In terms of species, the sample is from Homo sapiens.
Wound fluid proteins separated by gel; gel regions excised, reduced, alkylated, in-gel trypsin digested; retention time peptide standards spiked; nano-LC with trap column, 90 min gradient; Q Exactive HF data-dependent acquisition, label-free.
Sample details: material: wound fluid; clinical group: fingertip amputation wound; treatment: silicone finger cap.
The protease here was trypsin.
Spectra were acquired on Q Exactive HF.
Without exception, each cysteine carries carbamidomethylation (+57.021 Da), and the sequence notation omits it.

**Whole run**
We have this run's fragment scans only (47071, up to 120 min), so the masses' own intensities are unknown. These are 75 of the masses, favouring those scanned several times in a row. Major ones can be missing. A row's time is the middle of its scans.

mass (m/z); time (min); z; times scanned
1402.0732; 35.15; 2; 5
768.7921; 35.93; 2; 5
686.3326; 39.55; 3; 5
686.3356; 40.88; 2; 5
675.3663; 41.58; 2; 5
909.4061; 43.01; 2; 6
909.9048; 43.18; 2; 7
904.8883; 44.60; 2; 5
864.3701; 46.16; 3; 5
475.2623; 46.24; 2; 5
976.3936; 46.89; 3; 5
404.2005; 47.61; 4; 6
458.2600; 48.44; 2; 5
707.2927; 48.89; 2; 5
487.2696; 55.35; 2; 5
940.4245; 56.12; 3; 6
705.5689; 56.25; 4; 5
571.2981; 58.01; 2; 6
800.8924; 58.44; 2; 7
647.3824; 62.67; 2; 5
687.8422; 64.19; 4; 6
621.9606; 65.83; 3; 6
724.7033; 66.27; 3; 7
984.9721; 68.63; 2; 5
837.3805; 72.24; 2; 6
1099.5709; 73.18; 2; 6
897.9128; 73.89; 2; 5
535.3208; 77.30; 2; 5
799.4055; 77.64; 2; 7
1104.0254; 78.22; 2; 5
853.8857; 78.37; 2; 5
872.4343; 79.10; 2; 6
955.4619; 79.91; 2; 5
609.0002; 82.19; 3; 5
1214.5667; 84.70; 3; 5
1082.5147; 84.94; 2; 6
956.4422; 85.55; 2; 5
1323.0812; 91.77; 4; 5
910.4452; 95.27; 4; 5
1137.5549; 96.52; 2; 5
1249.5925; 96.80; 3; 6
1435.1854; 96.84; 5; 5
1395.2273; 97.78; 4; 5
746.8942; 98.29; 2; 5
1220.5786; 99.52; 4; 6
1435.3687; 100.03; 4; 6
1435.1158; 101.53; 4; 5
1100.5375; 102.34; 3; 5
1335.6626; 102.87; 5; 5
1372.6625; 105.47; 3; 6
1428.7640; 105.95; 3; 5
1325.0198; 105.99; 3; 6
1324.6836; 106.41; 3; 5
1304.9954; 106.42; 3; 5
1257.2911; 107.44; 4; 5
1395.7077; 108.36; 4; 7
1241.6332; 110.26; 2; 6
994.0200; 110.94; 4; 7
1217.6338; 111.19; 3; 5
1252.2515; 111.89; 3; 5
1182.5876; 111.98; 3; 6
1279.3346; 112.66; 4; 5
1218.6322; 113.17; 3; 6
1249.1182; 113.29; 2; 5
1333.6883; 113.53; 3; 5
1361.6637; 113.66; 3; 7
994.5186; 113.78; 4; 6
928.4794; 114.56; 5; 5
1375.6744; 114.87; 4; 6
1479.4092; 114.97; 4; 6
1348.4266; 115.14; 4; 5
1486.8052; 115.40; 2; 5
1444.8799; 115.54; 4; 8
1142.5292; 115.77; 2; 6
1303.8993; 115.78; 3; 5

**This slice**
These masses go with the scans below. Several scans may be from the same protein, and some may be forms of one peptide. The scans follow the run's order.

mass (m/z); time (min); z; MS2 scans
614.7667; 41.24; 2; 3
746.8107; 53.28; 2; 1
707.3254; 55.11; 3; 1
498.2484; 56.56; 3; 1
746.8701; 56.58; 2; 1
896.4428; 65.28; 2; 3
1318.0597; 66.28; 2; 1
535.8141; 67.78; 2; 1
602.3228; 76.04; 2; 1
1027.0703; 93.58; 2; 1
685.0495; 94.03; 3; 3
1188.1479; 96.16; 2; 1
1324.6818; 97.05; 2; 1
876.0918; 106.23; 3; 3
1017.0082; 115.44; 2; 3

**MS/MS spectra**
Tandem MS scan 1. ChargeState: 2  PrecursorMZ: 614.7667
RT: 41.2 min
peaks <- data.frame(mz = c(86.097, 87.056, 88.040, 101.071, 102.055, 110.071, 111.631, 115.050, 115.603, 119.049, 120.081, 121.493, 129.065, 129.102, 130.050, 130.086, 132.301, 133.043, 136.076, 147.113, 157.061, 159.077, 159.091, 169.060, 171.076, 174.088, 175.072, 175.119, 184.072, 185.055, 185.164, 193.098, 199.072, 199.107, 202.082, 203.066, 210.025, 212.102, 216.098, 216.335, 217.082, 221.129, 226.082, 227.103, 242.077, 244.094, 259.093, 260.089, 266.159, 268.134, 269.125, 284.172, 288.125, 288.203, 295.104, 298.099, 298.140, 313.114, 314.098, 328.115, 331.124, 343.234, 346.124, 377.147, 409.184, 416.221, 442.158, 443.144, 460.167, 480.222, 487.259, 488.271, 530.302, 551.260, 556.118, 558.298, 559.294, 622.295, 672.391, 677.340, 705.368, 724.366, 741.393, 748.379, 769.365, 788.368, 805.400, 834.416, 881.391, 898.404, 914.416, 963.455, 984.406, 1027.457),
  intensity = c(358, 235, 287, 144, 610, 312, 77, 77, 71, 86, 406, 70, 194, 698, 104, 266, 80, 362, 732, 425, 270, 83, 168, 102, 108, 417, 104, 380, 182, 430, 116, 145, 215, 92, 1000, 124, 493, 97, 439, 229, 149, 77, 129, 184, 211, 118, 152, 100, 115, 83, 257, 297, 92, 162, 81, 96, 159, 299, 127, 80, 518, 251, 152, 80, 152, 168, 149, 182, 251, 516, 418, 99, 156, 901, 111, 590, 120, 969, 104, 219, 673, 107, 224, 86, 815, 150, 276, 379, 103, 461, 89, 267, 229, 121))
Likeliest peptide: NSEEFAAAM[Oxidation]SR, 99%
Peak identities:
  175.12 y1
  409.18 y3
  480.22 y4
  551.26 y5
  622.30 y6
  769.37 y7
  898.40 y8
  1027.46 y9
  202.08 b2
  331.12 b3
  460.17 b4
  487.26 y5-CH4SO
  558.30 y6-CH4SO
  705.37 y7-CH4SO
  963.46 y9-CH4SO
  184.07 b2-H2O
  185.06 b2-NH3
  313.11 b3-H2O
  314.10 b3-NH3
  442.16 b4-H2O
  443.14 b4-NH3
  87.06 a1
  174.09 a2
  328.12 int(SEE-H2O)
  346.12 int(SEE)
  377.15 int(AAM[Oxidation]S)
  102.06 E immonium
  120.08 F immonium

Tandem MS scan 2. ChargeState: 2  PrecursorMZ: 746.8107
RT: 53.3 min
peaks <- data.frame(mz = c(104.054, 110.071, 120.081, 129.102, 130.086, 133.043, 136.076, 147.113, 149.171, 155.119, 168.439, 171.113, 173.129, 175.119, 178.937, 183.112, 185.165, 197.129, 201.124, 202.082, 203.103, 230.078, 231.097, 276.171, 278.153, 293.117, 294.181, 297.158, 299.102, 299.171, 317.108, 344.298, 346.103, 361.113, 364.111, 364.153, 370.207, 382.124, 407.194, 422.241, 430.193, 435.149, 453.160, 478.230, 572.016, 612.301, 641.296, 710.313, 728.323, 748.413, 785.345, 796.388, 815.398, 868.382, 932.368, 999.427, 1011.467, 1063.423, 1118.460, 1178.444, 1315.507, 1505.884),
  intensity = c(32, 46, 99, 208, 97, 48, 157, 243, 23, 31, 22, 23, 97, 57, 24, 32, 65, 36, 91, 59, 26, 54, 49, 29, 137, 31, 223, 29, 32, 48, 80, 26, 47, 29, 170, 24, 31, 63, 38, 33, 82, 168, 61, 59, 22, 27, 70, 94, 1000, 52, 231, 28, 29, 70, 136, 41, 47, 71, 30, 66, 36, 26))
Likeliest peptide: LSNDMM[Oxidation]GSYAEMK, 95%
Peak identities:
  147.11 y1
  278.15 y2
  407.19 y3
  478.23 y4
  641.30 y5
  728.32 y6
  785.35 y7
  932.37 y8
  1063.42 y9
  1178.44 y10
  201.12 b2
  430.19 b4
  129.10 y1-H2O
  130.09 y1-NH3
  710.31 y6-H2O
  868.38 y8-CH4SO
  999.43 y9-CH4SO
  183.11 b2-H2O
  297.16 b3-H2O
  173.13 a2
  202.08 int(SN)
  230.08 int(ND)
  317.11 int(SND)
  361.11 int(NDM)
  104.05 M immonium
  136.08 Y immonium

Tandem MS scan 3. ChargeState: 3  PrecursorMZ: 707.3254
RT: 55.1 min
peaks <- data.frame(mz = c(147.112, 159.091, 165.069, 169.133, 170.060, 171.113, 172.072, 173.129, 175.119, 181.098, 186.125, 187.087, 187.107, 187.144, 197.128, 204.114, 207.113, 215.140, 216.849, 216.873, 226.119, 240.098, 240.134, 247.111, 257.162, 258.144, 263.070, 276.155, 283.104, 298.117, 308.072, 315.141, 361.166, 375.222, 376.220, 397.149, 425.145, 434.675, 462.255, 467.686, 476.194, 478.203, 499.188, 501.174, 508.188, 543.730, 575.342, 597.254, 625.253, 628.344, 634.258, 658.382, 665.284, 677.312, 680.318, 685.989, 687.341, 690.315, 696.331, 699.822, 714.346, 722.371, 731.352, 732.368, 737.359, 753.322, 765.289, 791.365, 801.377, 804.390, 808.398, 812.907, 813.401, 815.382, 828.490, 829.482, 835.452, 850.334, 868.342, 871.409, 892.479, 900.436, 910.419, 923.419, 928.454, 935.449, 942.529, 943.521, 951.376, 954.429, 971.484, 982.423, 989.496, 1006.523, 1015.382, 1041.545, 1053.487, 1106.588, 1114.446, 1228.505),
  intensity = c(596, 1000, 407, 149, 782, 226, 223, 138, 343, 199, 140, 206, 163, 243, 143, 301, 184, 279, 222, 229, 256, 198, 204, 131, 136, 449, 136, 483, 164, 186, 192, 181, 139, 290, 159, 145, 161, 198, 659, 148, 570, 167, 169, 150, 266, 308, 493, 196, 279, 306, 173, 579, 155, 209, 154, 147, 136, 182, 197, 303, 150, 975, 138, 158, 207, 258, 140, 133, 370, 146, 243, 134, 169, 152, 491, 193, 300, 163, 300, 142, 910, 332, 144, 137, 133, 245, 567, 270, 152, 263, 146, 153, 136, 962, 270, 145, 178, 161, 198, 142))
Likeliest peptide: DDKHEQDM[Oxidation]VNGIM[Oxidation]LSVEK, 99%
Peak identities:
  147.11 y1
  276.16 y2
  375.22 y3
  462.26 y4
  575.34 y5
  722.37 y6
  835.45 y7
  892.48 y8
  1006.52 y9
  625.25 b5
  753.32 b6
  868.34 b7
  434.68 b7++
  1015.38 b8
  508.19 b8++
  1114.45 b9
  1228.51 b10
  258.14 y2-H2O
  942.53 y9-CH4SO
  989.50 y9-NH3
  478.20 b4-H2O
  240.10 b4-NH3++
  850.33 b7-H2O
  951.38 b8-CH4SO
  499.19 b8-H2O++
  634.26 b11-H2O++
  685.99 p-CH4SO+++

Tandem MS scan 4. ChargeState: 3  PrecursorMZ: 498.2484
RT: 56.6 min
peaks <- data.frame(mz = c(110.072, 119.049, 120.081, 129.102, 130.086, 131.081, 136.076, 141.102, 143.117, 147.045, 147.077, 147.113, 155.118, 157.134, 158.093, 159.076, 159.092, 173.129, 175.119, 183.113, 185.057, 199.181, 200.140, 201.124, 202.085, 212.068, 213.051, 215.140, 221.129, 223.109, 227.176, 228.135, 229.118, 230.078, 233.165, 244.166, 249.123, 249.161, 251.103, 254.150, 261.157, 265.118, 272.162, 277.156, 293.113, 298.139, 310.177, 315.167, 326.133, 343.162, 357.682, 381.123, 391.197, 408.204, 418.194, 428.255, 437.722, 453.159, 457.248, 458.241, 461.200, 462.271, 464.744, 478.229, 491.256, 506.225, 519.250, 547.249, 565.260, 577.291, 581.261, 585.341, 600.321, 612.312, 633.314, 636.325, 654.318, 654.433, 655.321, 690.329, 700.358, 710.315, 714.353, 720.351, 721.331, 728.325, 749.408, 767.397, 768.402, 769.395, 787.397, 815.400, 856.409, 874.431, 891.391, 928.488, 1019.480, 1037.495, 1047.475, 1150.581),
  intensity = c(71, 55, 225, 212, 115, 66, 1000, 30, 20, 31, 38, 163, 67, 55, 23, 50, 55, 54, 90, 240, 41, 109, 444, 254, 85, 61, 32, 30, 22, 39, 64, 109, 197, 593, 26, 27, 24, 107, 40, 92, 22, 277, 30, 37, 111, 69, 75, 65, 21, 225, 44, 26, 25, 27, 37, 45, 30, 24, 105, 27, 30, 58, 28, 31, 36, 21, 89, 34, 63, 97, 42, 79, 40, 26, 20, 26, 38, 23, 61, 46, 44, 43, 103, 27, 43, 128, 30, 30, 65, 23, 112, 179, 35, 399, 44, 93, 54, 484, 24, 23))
Likeliest peptide: LDNIYSSDKFYK, 99%
Peak identities:
  147.11 y1
  310.18 y2
  457.25 y3
  585.34 y4
  787.40 y6
  874.43 y7
  437.72 y7++
  1037.50 y8
  519.25 y8++
  1150.58 y9
  690.33 y11++
  229.12 b2
  343.16 b3
  129.10 y1-H2O
  130.09 y1-NH3
  147.08 y2-NH3++
  769.40 y6-H2O
  326.13 b3-NH3
  1019.48 b9-NH3
  201.12 a2
  315.17 a3
  200.14 int(NI-CO)
  223.11 int(YS-CO)
  228.14 int(NI)
  230.08 int(DN)
  249.16 int(IY-CO)
  251.10 int(YS)
  277.16 int(IY)
  391.20 int(NIY)
  418.19 int(SSDK)
  453.16 int(YSSD)
  478.23 int(NIYS)
  506.23 int(DNIY)
  120.08 F immonium
  136.08 Y immonium
Likely interfering peptide: YEASILTHDSSIR [z=3] - y1 175.12, b2 293.11, y4 462.27, y5 577.29, y6 714.35, y7 815.40, y8 928.49

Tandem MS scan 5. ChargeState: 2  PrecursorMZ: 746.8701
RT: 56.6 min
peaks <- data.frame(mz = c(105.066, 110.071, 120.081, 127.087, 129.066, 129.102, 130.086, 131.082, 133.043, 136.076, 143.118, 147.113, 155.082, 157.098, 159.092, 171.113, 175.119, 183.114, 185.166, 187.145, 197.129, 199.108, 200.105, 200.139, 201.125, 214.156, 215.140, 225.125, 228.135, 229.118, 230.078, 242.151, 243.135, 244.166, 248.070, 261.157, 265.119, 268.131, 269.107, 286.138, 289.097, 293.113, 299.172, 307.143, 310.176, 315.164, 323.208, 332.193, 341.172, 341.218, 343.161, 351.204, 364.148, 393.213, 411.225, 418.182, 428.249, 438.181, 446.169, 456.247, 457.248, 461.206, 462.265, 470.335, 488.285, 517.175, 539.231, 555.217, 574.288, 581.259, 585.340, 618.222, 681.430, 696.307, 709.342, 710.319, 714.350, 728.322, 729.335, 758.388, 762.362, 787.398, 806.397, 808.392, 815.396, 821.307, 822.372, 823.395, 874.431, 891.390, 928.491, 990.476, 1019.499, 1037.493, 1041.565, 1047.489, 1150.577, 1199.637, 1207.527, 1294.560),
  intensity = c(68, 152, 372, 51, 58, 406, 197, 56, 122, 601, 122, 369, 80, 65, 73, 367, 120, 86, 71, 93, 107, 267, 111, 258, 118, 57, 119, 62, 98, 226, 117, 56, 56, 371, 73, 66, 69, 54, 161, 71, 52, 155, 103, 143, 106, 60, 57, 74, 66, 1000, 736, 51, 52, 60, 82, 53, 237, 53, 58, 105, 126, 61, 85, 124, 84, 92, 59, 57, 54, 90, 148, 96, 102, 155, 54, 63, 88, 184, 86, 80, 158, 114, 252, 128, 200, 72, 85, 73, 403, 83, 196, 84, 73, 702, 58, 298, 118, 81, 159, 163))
The same neutral mass as scan 4, at another charge and at about the same time. The peaks in common include that scan's y1, y2, y3, y4, y6, y7, y8 and y9.
Likeliest peptide: LDNIYSSDKFYK, 99%
Peak identities:
  147.11 y1
  310.18 y2
  457.25 y3
  585.34 y4
  787.40 y6
  874.43 y7
  1037.49 y8
  1150.58 y9
  229.12 b2
  343.16 b3
  456.25 b4
  129.10 y1-H2O
  130.09 y1-NH3
  201.13 a2
  315.16 a3
  428.25 a4
  120.08 F immonium
  136.08 Y immonium
Likely interfering peptide: TPSCGDICNFPPK [z=2] - b2 199.11, y2 244.17, b3 286.14, y3 341.22, b4 446.17, y4 488.29, b6 618.22, y6 762.36, y8 990.48, y9 1047.49, y10 1207.53, y11 1294.56

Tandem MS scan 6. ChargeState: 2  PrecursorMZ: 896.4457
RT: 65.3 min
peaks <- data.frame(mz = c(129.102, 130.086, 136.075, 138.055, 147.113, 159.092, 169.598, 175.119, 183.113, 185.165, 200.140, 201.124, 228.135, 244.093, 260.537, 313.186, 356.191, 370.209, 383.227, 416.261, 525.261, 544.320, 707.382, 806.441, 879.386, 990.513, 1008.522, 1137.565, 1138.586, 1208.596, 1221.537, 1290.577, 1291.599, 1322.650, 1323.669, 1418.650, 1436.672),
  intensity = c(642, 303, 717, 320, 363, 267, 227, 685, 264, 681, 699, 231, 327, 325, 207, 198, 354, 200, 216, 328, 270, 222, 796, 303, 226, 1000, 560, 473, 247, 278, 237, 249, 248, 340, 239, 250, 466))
Likeliest peptide: NLQNNAEW[Oxidation]VYQGAIR, 90%
Peak identities:
  175.12 y1
  416.26 y4
  544.32 y5
  707.38 y6
  806.44 y7
  1008.52 y8
  1137.57 y9
  1208.60 y10
  1322.65 y11
  1436.67 y12
  228.14 b2
  356.19 b3
  200.14 a2
  370.21 int(QGAI)
  136.08 Y immonium
  159.09 W immonium

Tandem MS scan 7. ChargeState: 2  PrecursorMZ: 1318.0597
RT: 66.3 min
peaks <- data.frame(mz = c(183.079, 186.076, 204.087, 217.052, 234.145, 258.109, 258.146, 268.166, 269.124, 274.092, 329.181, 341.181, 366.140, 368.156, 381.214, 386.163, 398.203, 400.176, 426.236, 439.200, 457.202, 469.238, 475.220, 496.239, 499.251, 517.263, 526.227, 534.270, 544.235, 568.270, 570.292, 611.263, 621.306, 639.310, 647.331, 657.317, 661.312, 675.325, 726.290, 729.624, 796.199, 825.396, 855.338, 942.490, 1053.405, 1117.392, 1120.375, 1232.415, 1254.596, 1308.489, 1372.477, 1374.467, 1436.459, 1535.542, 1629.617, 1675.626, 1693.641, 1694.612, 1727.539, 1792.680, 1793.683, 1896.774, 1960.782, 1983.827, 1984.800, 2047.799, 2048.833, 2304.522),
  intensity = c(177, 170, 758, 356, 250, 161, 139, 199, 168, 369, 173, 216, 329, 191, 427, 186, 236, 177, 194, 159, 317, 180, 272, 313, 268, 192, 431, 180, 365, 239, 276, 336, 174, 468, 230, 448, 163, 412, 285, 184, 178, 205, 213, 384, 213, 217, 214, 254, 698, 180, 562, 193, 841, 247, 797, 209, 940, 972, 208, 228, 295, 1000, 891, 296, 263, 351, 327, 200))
Likeliest peptide: GISTSAASPAVGTVGM[Oxidation]DM[Oxidation]DEDDDFSK, 99%
Peak identities:
  234.15 y2
  381.21 y3
  496.24 y4
  611.26 y5
  726.29 y6
  855.34 y7
  1117.39 y9
  1232.42 y10
  1436.46 y12
  1535.54 y13
  1693.64 y15
  1792.68 y16
  1960.78 y18
  2047.80 y19
  258.15 b3
  517.26 b6
  675.33 b8
  942.49 b11
  1372.48 y12-CH4SO
  1629.62 y15-CH4SO
  1675.63 y15-H2O
  1896.77 y18-CH4SO
  341.18 b4-H2O
  499.25 b6-H2O
  570.29 b7-H2O
  657.32 b8-H2O
  825.40 b10-H2O
  647.33 a8
  268.17 int(PAV)
  329.18 int(AVGT)
  426.24 int(PAVGT)
  1793.68 y16 13C

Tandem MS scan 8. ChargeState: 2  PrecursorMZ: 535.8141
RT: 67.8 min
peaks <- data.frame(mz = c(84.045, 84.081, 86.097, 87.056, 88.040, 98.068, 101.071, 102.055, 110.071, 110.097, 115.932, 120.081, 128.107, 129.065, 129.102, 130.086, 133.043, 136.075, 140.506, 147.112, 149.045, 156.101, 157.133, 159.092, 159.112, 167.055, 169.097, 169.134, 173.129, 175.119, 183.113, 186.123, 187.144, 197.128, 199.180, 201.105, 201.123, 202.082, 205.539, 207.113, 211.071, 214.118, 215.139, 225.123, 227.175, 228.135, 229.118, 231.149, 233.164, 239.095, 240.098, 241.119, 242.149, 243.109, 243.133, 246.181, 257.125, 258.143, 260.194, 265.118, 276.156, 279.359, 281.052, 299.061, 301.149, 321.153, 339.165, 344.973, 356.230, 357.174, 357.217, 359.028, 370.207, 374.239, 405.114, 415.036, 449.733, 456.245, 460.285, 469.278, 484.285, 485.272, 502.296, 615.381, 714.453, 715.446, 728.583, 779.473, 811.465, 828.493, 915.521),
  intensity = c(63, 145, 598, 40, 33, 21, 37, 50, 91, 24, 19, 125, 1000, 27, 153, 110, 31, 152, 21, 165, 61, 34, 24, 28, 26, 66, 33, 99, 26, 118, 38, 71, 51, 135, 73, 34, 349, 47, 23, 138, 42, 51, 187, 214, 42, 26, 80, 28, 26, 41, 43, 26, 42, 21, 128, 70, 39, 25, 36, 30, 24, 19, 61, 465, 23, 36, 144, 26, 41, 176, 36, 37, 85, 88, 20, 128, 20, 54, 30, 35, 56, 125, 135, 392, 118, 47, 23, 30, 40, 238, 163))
Likeliest peptide: [Acetyl]-LSNVLQQVK, 90%
Peak identities:
  147.11 y1
  246.18 y2
  374.24 y3
  502.30 y4
  615.38 y5
  714.45 y6
  828.49 y7
  915.52 y8
  156.10 b1
  243.13 b2
  357.17 b3
  456.25 b4
  129.10 y1-H2O
  130.09 y1-NH3
  356.23 y3-H2O
  484.29 y4-H2O
  485.27 y4-NH3
  811.47 y7-NH3
  225.12 b2-H2O
  339.17 b3-H2O
  128.11 a1
  215.14 a2
  186.12 int(NV-CO)
  202.08 int(SN)
  214.12 int(NV)
  228.14 int(QV)
  242.15 int(LQ)
  257.13 int(QQ)
  301.15 int(SNV)
  370.21 int(LQQ)
  469.28 int(VLQQ)
  84.05 Q-NH3 immonium
  84.08 K-NH3 immonium
  86.10 L/I immonium
  87.06 N immonium
  101.07 Q immonium

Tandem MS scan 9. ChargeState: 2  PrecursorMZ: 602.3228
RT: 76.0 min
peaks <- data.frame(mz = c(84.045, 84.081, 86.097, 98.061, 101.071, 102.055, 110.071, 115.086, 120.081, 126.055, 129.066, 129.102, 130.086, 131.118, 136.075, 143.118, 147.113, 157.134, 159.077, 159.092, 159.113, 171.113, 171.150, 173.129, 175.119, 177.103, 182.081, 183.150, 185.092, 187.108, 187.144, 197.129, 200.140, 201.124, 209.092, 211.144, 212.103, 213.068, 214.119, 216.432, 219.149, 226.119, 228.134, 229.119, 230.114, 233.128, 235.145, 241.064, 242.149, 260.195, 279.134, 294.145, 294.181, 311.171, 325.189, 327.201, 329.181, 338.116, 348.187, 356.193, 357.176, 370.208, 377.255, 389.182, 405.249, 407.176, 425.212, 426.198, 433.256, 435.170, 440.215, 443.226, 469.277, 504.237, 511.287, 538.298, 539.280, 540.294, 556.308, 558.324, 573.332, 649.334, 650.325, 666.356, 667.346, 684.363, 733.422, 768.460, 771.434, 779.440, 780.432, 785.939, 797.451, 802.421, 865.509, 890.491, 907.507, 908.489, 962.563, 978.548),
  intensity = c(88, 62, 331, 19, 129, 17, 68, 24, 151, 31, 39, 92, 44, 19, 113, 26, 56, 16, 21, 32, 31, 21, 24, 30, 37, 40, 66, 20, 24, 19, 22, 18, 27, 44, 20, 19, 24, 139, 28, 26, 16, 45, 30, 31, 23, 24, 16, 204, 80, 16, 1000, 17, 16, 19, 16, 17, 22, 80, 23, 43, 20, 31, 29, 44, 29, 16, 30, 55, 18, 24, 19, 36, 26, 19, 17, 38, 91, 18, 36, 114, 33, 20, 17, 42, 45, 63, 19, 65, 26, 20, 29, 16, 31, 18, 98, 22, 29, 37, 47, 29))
Likeliest peptide: QTVNLQLQPY, 99%
Peak identities:
  182.08 y1
  279.13 y2
  230.11 b2
  329.18 b3
  443.23 b4
  556.31 b5
  684.36 b6
  797.45 b7
  389.18 y3-H2O
  212.10 b2-H2O
  311.17 b3-H2O
  425.21 b4-H2O
  426.20 b4-NH3
  538.30 b5-H2O
  539.28 b5-NH3
  666.36 b6-H2O
  667.35 b6-NH3
  779.44 b7-H2O
  780.43 b7-NH3
  907.51 b8-H2O
  908.49 b8-NH3
  101.07 a1
  173.13 int(TV-CO)
  200.14 int(NL-CO)
  201.12 int(TV)
  214.12 int(VN)
  226.12 int(QP)
  228.13 int(NL)
  242.15 int(LQ)
  327.20 int(VNL)
  356.19 int(NLQ)
  370.21 int(QLQ)
  469.28 int(NLQL)
  84.05 Q-NH3 immonium
  86.10 L/I immonium
  136.08 Y immonium

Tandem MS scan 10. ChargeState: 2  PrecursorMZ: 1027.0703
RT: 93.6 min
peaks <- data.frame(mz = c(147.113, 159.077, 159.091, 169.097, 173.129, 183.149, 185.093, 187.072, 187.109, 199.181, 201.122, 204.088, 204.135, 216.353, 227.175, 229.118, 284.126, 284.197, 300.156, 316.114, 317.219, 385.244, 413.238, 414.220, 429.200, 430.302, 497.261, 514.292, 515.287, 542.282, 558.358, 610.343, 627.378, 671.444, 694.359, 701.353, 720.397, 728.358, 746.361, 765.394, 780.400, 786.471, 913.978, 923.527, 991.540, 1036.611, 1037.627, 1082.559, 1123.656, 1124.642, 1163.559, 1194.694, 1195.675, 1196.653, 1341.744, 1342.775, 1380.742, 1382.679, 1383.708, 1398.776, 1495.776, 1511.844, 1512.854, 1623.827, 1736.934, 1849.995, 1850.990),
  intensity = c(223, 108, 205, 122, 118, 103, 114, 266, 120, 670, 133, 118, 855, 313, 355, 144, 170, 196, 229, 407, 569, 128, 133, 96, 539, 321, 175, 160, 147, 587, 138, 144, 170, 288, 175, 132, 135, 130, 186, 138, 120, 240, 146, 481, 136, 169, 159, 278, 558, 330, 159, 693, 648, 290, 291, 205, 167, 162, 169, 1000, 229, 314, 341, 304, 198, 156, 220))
Likeliest peptide: ILGEELGFASLHDLQLLGK, 99%
Peak identities:
  147.11 y1
  204.14 y2
  317.22 y3
  430.30 y4
  558.36 y5
  671.44 y6
  786.47 y7
  923.53 y8
  1036.61 y9
  1123.66 y10
  1194.69 y11
  1341.74 y12
  1398.78 y13
  1511.84 y14
  913.98 y17++
  227.18 b2
  284.20 b3
  413.24 b4
  542.28 b5
  1382.68 b13
  1495.78 b14
  1623.83 b15
  1736.93 b16
  1850.00 b17
  187.11 y2-NH3
  1380.74 y13-H2O
  199.18 a2
  385.24 a4
  159.08 int(AS)
  173.13 int(SL-CO)
  187.07 int(GE)
  201.12 int(SL)
  229.12 int(DL)
  300.16 int(LGE)
  316.11 int(GEE)
  429.20 int(LGEE)
  1512.85 y14 13C
  1850.99 b17 13C

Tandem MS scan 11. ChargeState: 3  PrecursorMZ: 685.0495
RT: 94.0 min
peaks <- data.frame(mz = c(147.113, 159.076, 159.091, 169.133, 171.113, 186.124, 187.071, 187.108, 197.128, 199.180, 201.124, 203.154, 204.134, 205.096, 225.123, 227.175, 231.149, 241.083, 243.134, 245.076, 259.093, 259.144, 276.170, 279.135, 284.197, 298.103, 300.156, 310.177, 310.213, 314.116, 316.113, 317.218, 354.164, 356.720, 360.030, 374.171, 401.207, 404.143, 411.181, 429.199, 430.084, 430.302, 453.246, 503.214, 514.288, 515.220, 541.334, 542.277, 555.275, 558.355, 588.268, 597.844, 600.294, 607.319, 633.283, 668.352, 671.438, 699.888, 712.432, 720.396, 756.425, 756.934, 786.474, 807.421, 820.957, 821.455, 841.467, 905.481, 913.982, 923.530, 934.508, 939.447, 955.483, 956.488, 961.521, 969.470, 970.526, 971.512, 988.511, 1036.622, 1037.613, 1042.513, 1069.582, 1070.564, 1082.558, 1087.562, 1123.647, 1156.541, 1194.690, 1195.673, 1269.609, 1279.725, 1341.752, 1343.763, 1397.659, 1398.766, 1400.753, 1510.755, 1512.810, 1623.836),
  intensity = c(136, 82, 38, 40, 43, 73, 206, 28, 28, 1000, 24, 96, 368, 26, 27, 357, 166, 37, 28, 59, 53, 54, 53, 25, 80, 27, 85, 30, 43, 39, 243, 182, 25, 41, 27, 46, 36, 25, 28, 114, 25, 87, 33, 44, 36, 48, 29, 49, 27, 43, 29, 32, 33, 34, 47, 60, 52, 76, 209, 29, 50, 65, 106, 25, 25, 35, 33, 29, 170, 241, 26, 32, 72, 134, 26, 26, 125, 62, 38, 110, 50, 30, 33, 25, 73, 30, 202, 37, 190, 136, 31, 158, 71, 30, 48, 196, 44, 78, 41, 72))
Same neutral mass as scan 10, in a different charge state and at about the same time. The peaks in common include scan 10's y7, y8, y9, y10, y11, y12, y13 and y17++.
Likeliest peptide: ILGEELGFASLHDLQLLGK, 99%
Peak identities:
  147.11 y1
  204.13 y2
  317.22 y3
  430.30 y4
  558.36 y5
  671.44 y6
  786.47 y7
  923.53 y8
  1036.62 y9
  1123.65 y10
  1194.69 y11
  597.84 y11++
  1341.75 y12
  1398.77 y13
  699.89 y13++
  756.43 y14++
  820.96 y15++
  913.98 y17++
  970.53 y18++
  227.18 b2
  284.20 b3
  542.28 b5
  1623.84 b15
  186.12 y2-H2O
  187.11 y2-NH3
  541.33 y5-NH3
  905.48 y17-NH3++
  961.52 y18-H2O++
  199.18 a2
  514.29 a5
  159.08 int(AS)
  171.11 int(LG)
  187.07 int(GE)
  201.12 int(SL)
  205.10 int(GF)
  225.12 int(EL-H2O)
  241.08 int(EE-H2O)
  243.13 int(EL)
  259.09 int(EE)
  298.10 int(GEE-H2O)
  300.16 int(LGE)
  316.11 int(GEE)
  429.20 int(LGEE)
  821.46 y15++ 13C

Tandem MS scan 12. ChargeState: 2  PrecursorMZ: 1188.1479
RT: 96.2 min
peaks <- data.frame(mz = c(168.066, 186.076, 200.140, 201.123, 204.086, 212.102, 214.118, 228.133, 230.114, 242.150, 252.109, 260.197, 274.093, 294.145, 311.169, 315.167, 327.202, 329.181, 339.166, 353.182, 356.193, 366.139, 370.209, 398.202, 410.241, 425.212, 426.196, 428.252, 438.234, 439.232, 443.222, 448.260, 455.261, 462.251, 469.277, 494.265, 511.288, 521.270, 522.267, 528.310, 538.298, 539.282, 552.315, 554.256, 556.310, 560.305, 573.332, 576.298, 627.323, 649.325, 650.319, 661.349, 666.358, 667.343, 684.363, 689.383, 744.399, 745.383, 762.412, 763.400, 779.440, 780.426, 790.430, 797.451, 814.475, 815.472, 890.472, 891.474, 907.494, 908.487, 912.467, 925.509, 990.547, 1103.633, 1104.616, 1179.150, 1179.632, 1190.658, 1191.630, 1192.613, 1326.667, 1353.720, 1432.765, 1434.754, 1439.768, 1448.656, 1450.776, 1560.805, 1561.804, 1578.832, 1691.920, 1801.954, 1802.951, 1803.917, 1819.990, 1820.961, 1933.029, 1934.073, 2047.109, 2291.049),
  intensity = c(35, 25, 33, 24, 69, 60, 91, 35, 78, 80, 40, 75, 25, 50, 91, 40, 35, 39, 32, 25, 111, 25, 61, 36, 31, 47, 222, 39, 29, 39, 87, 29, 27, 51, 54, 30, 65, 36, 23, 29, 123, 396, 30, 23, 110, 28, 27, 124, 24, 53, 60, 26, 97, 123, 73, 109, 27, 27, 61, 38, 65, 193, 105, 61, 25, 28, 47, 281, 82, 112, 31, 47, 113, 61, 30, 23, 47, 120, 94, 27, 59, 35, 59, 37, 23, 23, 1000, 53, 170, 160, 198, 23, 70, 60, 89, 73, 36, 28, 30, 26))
Relative to scan 9, this peptide measures about 1171.65 Da heavier. Shared peaks include scan 9's b2, b3, b4, b5, b6 and b7. Shifted by that mass: scan 9's y1 to 1353.72 (y12 here), y2 to 1450.78 (y13 here).
Likeliest peptide: QTVNLQLQPYSLVTTLNSDLK, 99%
Peak identities:
  260.20 y2
  462.25 y4
  576.30 y5
  689.38 y6
  790.43 y7
  891.47 y8
  990.55 y9
  1103.63 y10
  552.32 y10++
  1190.66 y11
  1353.72 y12
  1450.78 y13
  1578.83 y14
  1691.92 y15
  1819.99 y16
  2047.11 y18
  230.11 b2
  329.18 b3
  443.22 b4
  556.31 b5
  684.36 b6
  797.45 b7
  925.51 b8
  1432.77 y13-H2O
  1560.81 y14-H2O
  1561.80 y14-NH3
  1801.95 y16-H2O
  1802.95 y16-NH3
  212.10 b2-H2O
  311.17 b3-H2O
  425.21 b4-H2O
  426.20 b4-NH3
  538.30 b5-H2O
  539.28 b5-NH3
  666.36 b6-H2O
  667.34 b6-NH3
  779.44 b7-H2O
  780.43 b7-NH3
  907.49 b8-H2O
  908.49 b8-NH3
  528.31 a5
  1179.15 p-H2O++
  1179.63 p-NH3++
  200.14 int(NL-CO)
  201.12 int(TV)
  214.12 int(VN)
  228.13 int(NL)
  242.15 int(LQ)
  315.17 int(TVN)
  327.20 int(VNL)
  356.19 int(NLQ)
  370.21 int(QLQ)
  428.25 int(TVNL)
  455.26 int(VNLQ)
  469.28 int(NLQL)
  560.31 int(PYSLV)

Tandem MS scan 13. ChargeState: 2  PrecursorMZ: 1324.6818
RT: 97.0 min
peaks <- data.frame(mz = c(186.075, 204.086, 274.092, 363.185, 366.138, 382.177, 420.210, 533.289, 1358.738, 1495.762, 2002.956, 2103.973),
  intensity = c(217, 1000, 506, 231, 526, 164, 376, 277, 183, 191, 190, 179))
Likeliest peptide: FFSLLSGSLNSHGLELNADILGTDK, 90%
Peak identities:
  363.19 y3
  420.21 y4
  533.29 y5
  1358.74 y13
  1495.76 y14
  382.18 b3
  2002.96 b19

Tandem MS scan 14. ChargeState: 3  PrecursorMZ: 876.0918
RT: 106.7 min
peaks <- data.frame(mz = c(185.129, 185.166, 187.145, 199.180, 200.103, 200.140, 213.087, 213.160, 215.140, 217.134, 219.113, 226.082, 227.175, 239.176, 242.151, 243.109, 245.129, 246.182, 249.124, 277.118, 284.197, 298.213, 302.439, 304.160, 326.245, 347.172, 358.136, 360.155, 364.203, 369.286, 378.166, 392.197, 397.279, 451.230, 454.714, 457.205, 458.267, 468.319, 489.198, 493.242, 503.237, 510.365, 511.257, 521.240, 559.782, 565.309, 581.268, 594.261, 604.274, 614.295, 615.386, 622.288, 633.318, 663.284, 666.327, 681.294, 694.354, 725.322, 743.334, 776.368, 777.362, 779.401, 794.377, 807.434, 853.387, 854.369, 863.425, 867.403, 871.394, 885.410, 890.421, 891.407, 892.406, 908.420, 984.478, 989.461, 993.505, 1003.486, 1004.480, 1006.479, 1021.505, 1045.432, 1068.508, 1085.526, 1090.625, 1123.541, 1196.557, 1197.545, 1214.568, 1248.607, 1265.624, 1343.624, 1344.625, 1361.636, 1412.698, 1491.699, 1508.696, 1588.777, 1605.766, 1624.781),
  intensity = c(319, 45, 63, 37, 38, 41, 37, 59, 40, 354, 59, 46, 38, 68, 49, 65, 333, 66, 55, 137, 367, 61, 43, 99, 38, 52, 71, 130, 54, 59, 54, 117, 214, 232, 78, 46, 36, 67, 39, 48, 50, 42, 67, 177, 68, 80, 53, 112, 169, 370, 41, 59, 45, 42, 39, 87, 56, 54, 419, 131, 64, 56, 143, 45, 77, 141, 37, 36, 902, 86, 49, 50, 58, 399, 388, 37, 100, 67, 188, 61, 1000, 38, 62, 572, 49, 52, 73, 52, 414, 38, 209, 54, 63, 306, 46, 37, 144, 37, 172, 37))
Likeliest peptide: NQDVHSINLPFFETLQEYFER, 99%
Peak identities:
  304.16 y2
  451.23 y3
  614.30 y4
  743.33 y5
  871.39 y6
  984.48 y7
  1085.53 y8
  1214.57 y9
  1361.64 y10
  1508.70 y11
  1605.77 y12
  243.11 b2
  358.14 b3
  457.21 b4
  594.26 b5
  681.29 b6
  794.38 b7
  908.42 b8
  454.71 b8++
  1021.51 b9
  511.26 b9++
  559.78 b10++
  1265.62 b11
  633.32 b11++
  1412.70 b12
  725.32 y5-H2O
  853.39 y6-H2O
  854.37 y6-NH3
  1068.51 y8-NH3
  1196.56 y9-H2O
  1197.55 y9-NH3
  1343.62 y10-H2O
  226.08 b2-NH3
  663.28 b6-H2O
  776.37 b7-H2O
  1003.49 b9-H2O
  1004.48 b9-NH3
  1248.61 b11-NH3
  1624.78 b14-H2O
  993.51 a9
  187.15 int(TL-CO)
  215.14 int(TL)
  217.13 int(PF-CO)
  242.15 int(LQ)
  245.13 int(PF)
  249.12 int(FE-CO)
  277.12 int(FE)
  360.16 int(FET-H2O)
  378.17 int(FET)
  392.20 int(PFF)
  521.24 int(PFFE)
  622.29 int(PFFET)
  1344.63 y10-H2O 13C

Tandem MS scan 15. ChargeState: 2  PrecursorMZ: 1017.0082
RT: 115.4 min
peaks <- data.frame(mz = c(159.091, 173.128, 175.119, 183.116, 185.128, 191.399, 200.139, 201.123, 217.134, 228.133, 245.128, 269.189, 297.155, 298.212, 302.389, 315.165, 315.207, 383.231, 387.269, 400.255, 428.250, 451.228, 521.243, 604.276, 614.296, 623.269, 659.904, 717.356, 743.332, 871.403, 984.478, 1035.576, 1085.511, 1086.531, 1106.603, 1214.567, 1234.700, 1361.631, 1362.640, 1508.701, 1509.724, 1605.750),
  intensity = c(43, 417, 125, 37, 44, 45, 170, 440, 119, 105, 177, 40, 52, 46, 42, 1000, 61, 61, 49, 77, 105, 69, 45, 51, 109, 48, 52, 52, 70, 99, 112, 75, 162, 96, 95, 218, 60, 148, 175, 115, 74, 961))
Compared with scan 14, the neutral mass is about 593.25 Da lighter. Shared peaks include that scan's y5, y6, y7, y8, y9, y10, y11 and y12. Shifted by that mass: scan 14's b7 to 201.12 (b2 here), b8 to 315.17 (b3 here), b9 to 428.25 (b4 here).
Likeliest peptide: SINLPFFETLQEYFER, 99%
Peak identities:
  175.12 y1
  451.23 y3
  614.30 y4
  743.33 y5
  871.40 y6
  984.48 y7
  1085.51 y8
  1214.57 y9
  1361.63 y10
  1508.70 y11
  1605.75 y12
  201.12 b2
  315.17 b3
  428.25 b4
  183.12 b2-H2O
  297.16 b3-H2O
  173.13 a2
  400.26 a4
  200.14 int(IN-CO)
  217.13 int(PF-CO)
  228.13 int(IN)
  245.13 int(PF)
  1362.64 y10 13C

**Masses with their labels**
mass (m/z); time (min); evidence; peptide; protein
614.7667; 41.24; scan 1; NSEEFAAAM[Oxidation]SR; APOB
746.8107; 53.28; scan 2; LSNDMM[Oxidation]GSYAEMK; APOB
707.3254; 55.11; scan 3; DDKHEQDM[Oxidation]VNGIM[Oxidation]LSVEK; APOB
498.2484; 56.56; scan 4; LDNIYSSDKFYK; APOB
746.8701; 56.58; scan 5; LDNIYSSDKFYK; APOB
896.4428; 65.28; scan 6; NLQNNAEW[Oxidation]VYQGAIR; APOB
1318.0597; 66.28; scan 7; GISTSAASPAVGTVGM[Oxidation]DM[Oxidation]DEDDDFSK; APOB
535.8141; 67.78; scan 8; [Acetyl]-LSNVLQQVK; APOB
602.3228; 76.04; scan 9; QTVNLQLQPY; APOB
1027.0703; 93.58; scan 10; ILGEELGFASLHDLQLLGK; APOB
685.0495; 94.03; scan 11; ILGEELGFASLHDLQLLGK; APOB
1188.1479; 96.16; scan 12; QTVNLQLQPYSLVTTLNSDLK; APOB
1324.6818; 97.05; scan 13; FFSLLSGSLNSHGLELNADILGTDK; APOB
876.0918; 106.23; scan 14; NQDVHSINLPFFETLQEYFER; APOB
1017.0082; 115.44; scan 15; SINLPFFETLQEYFER; APOB

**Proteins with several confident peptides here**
- Scans 1, 2, 3, 4, 5, 6, 7, 8, 9, 10, 11, 12, 13, 14 and 15: 13 peptides of Apolipoprotein B-100 (APOB, P04114). These scans cover residues 118-128, 743-760, 779-797, 1611-1635, 1738-1750, 1770-1802, 2063-2083, 2377-2385, 3996-4021 and 4107-4121 of its 4563 residues.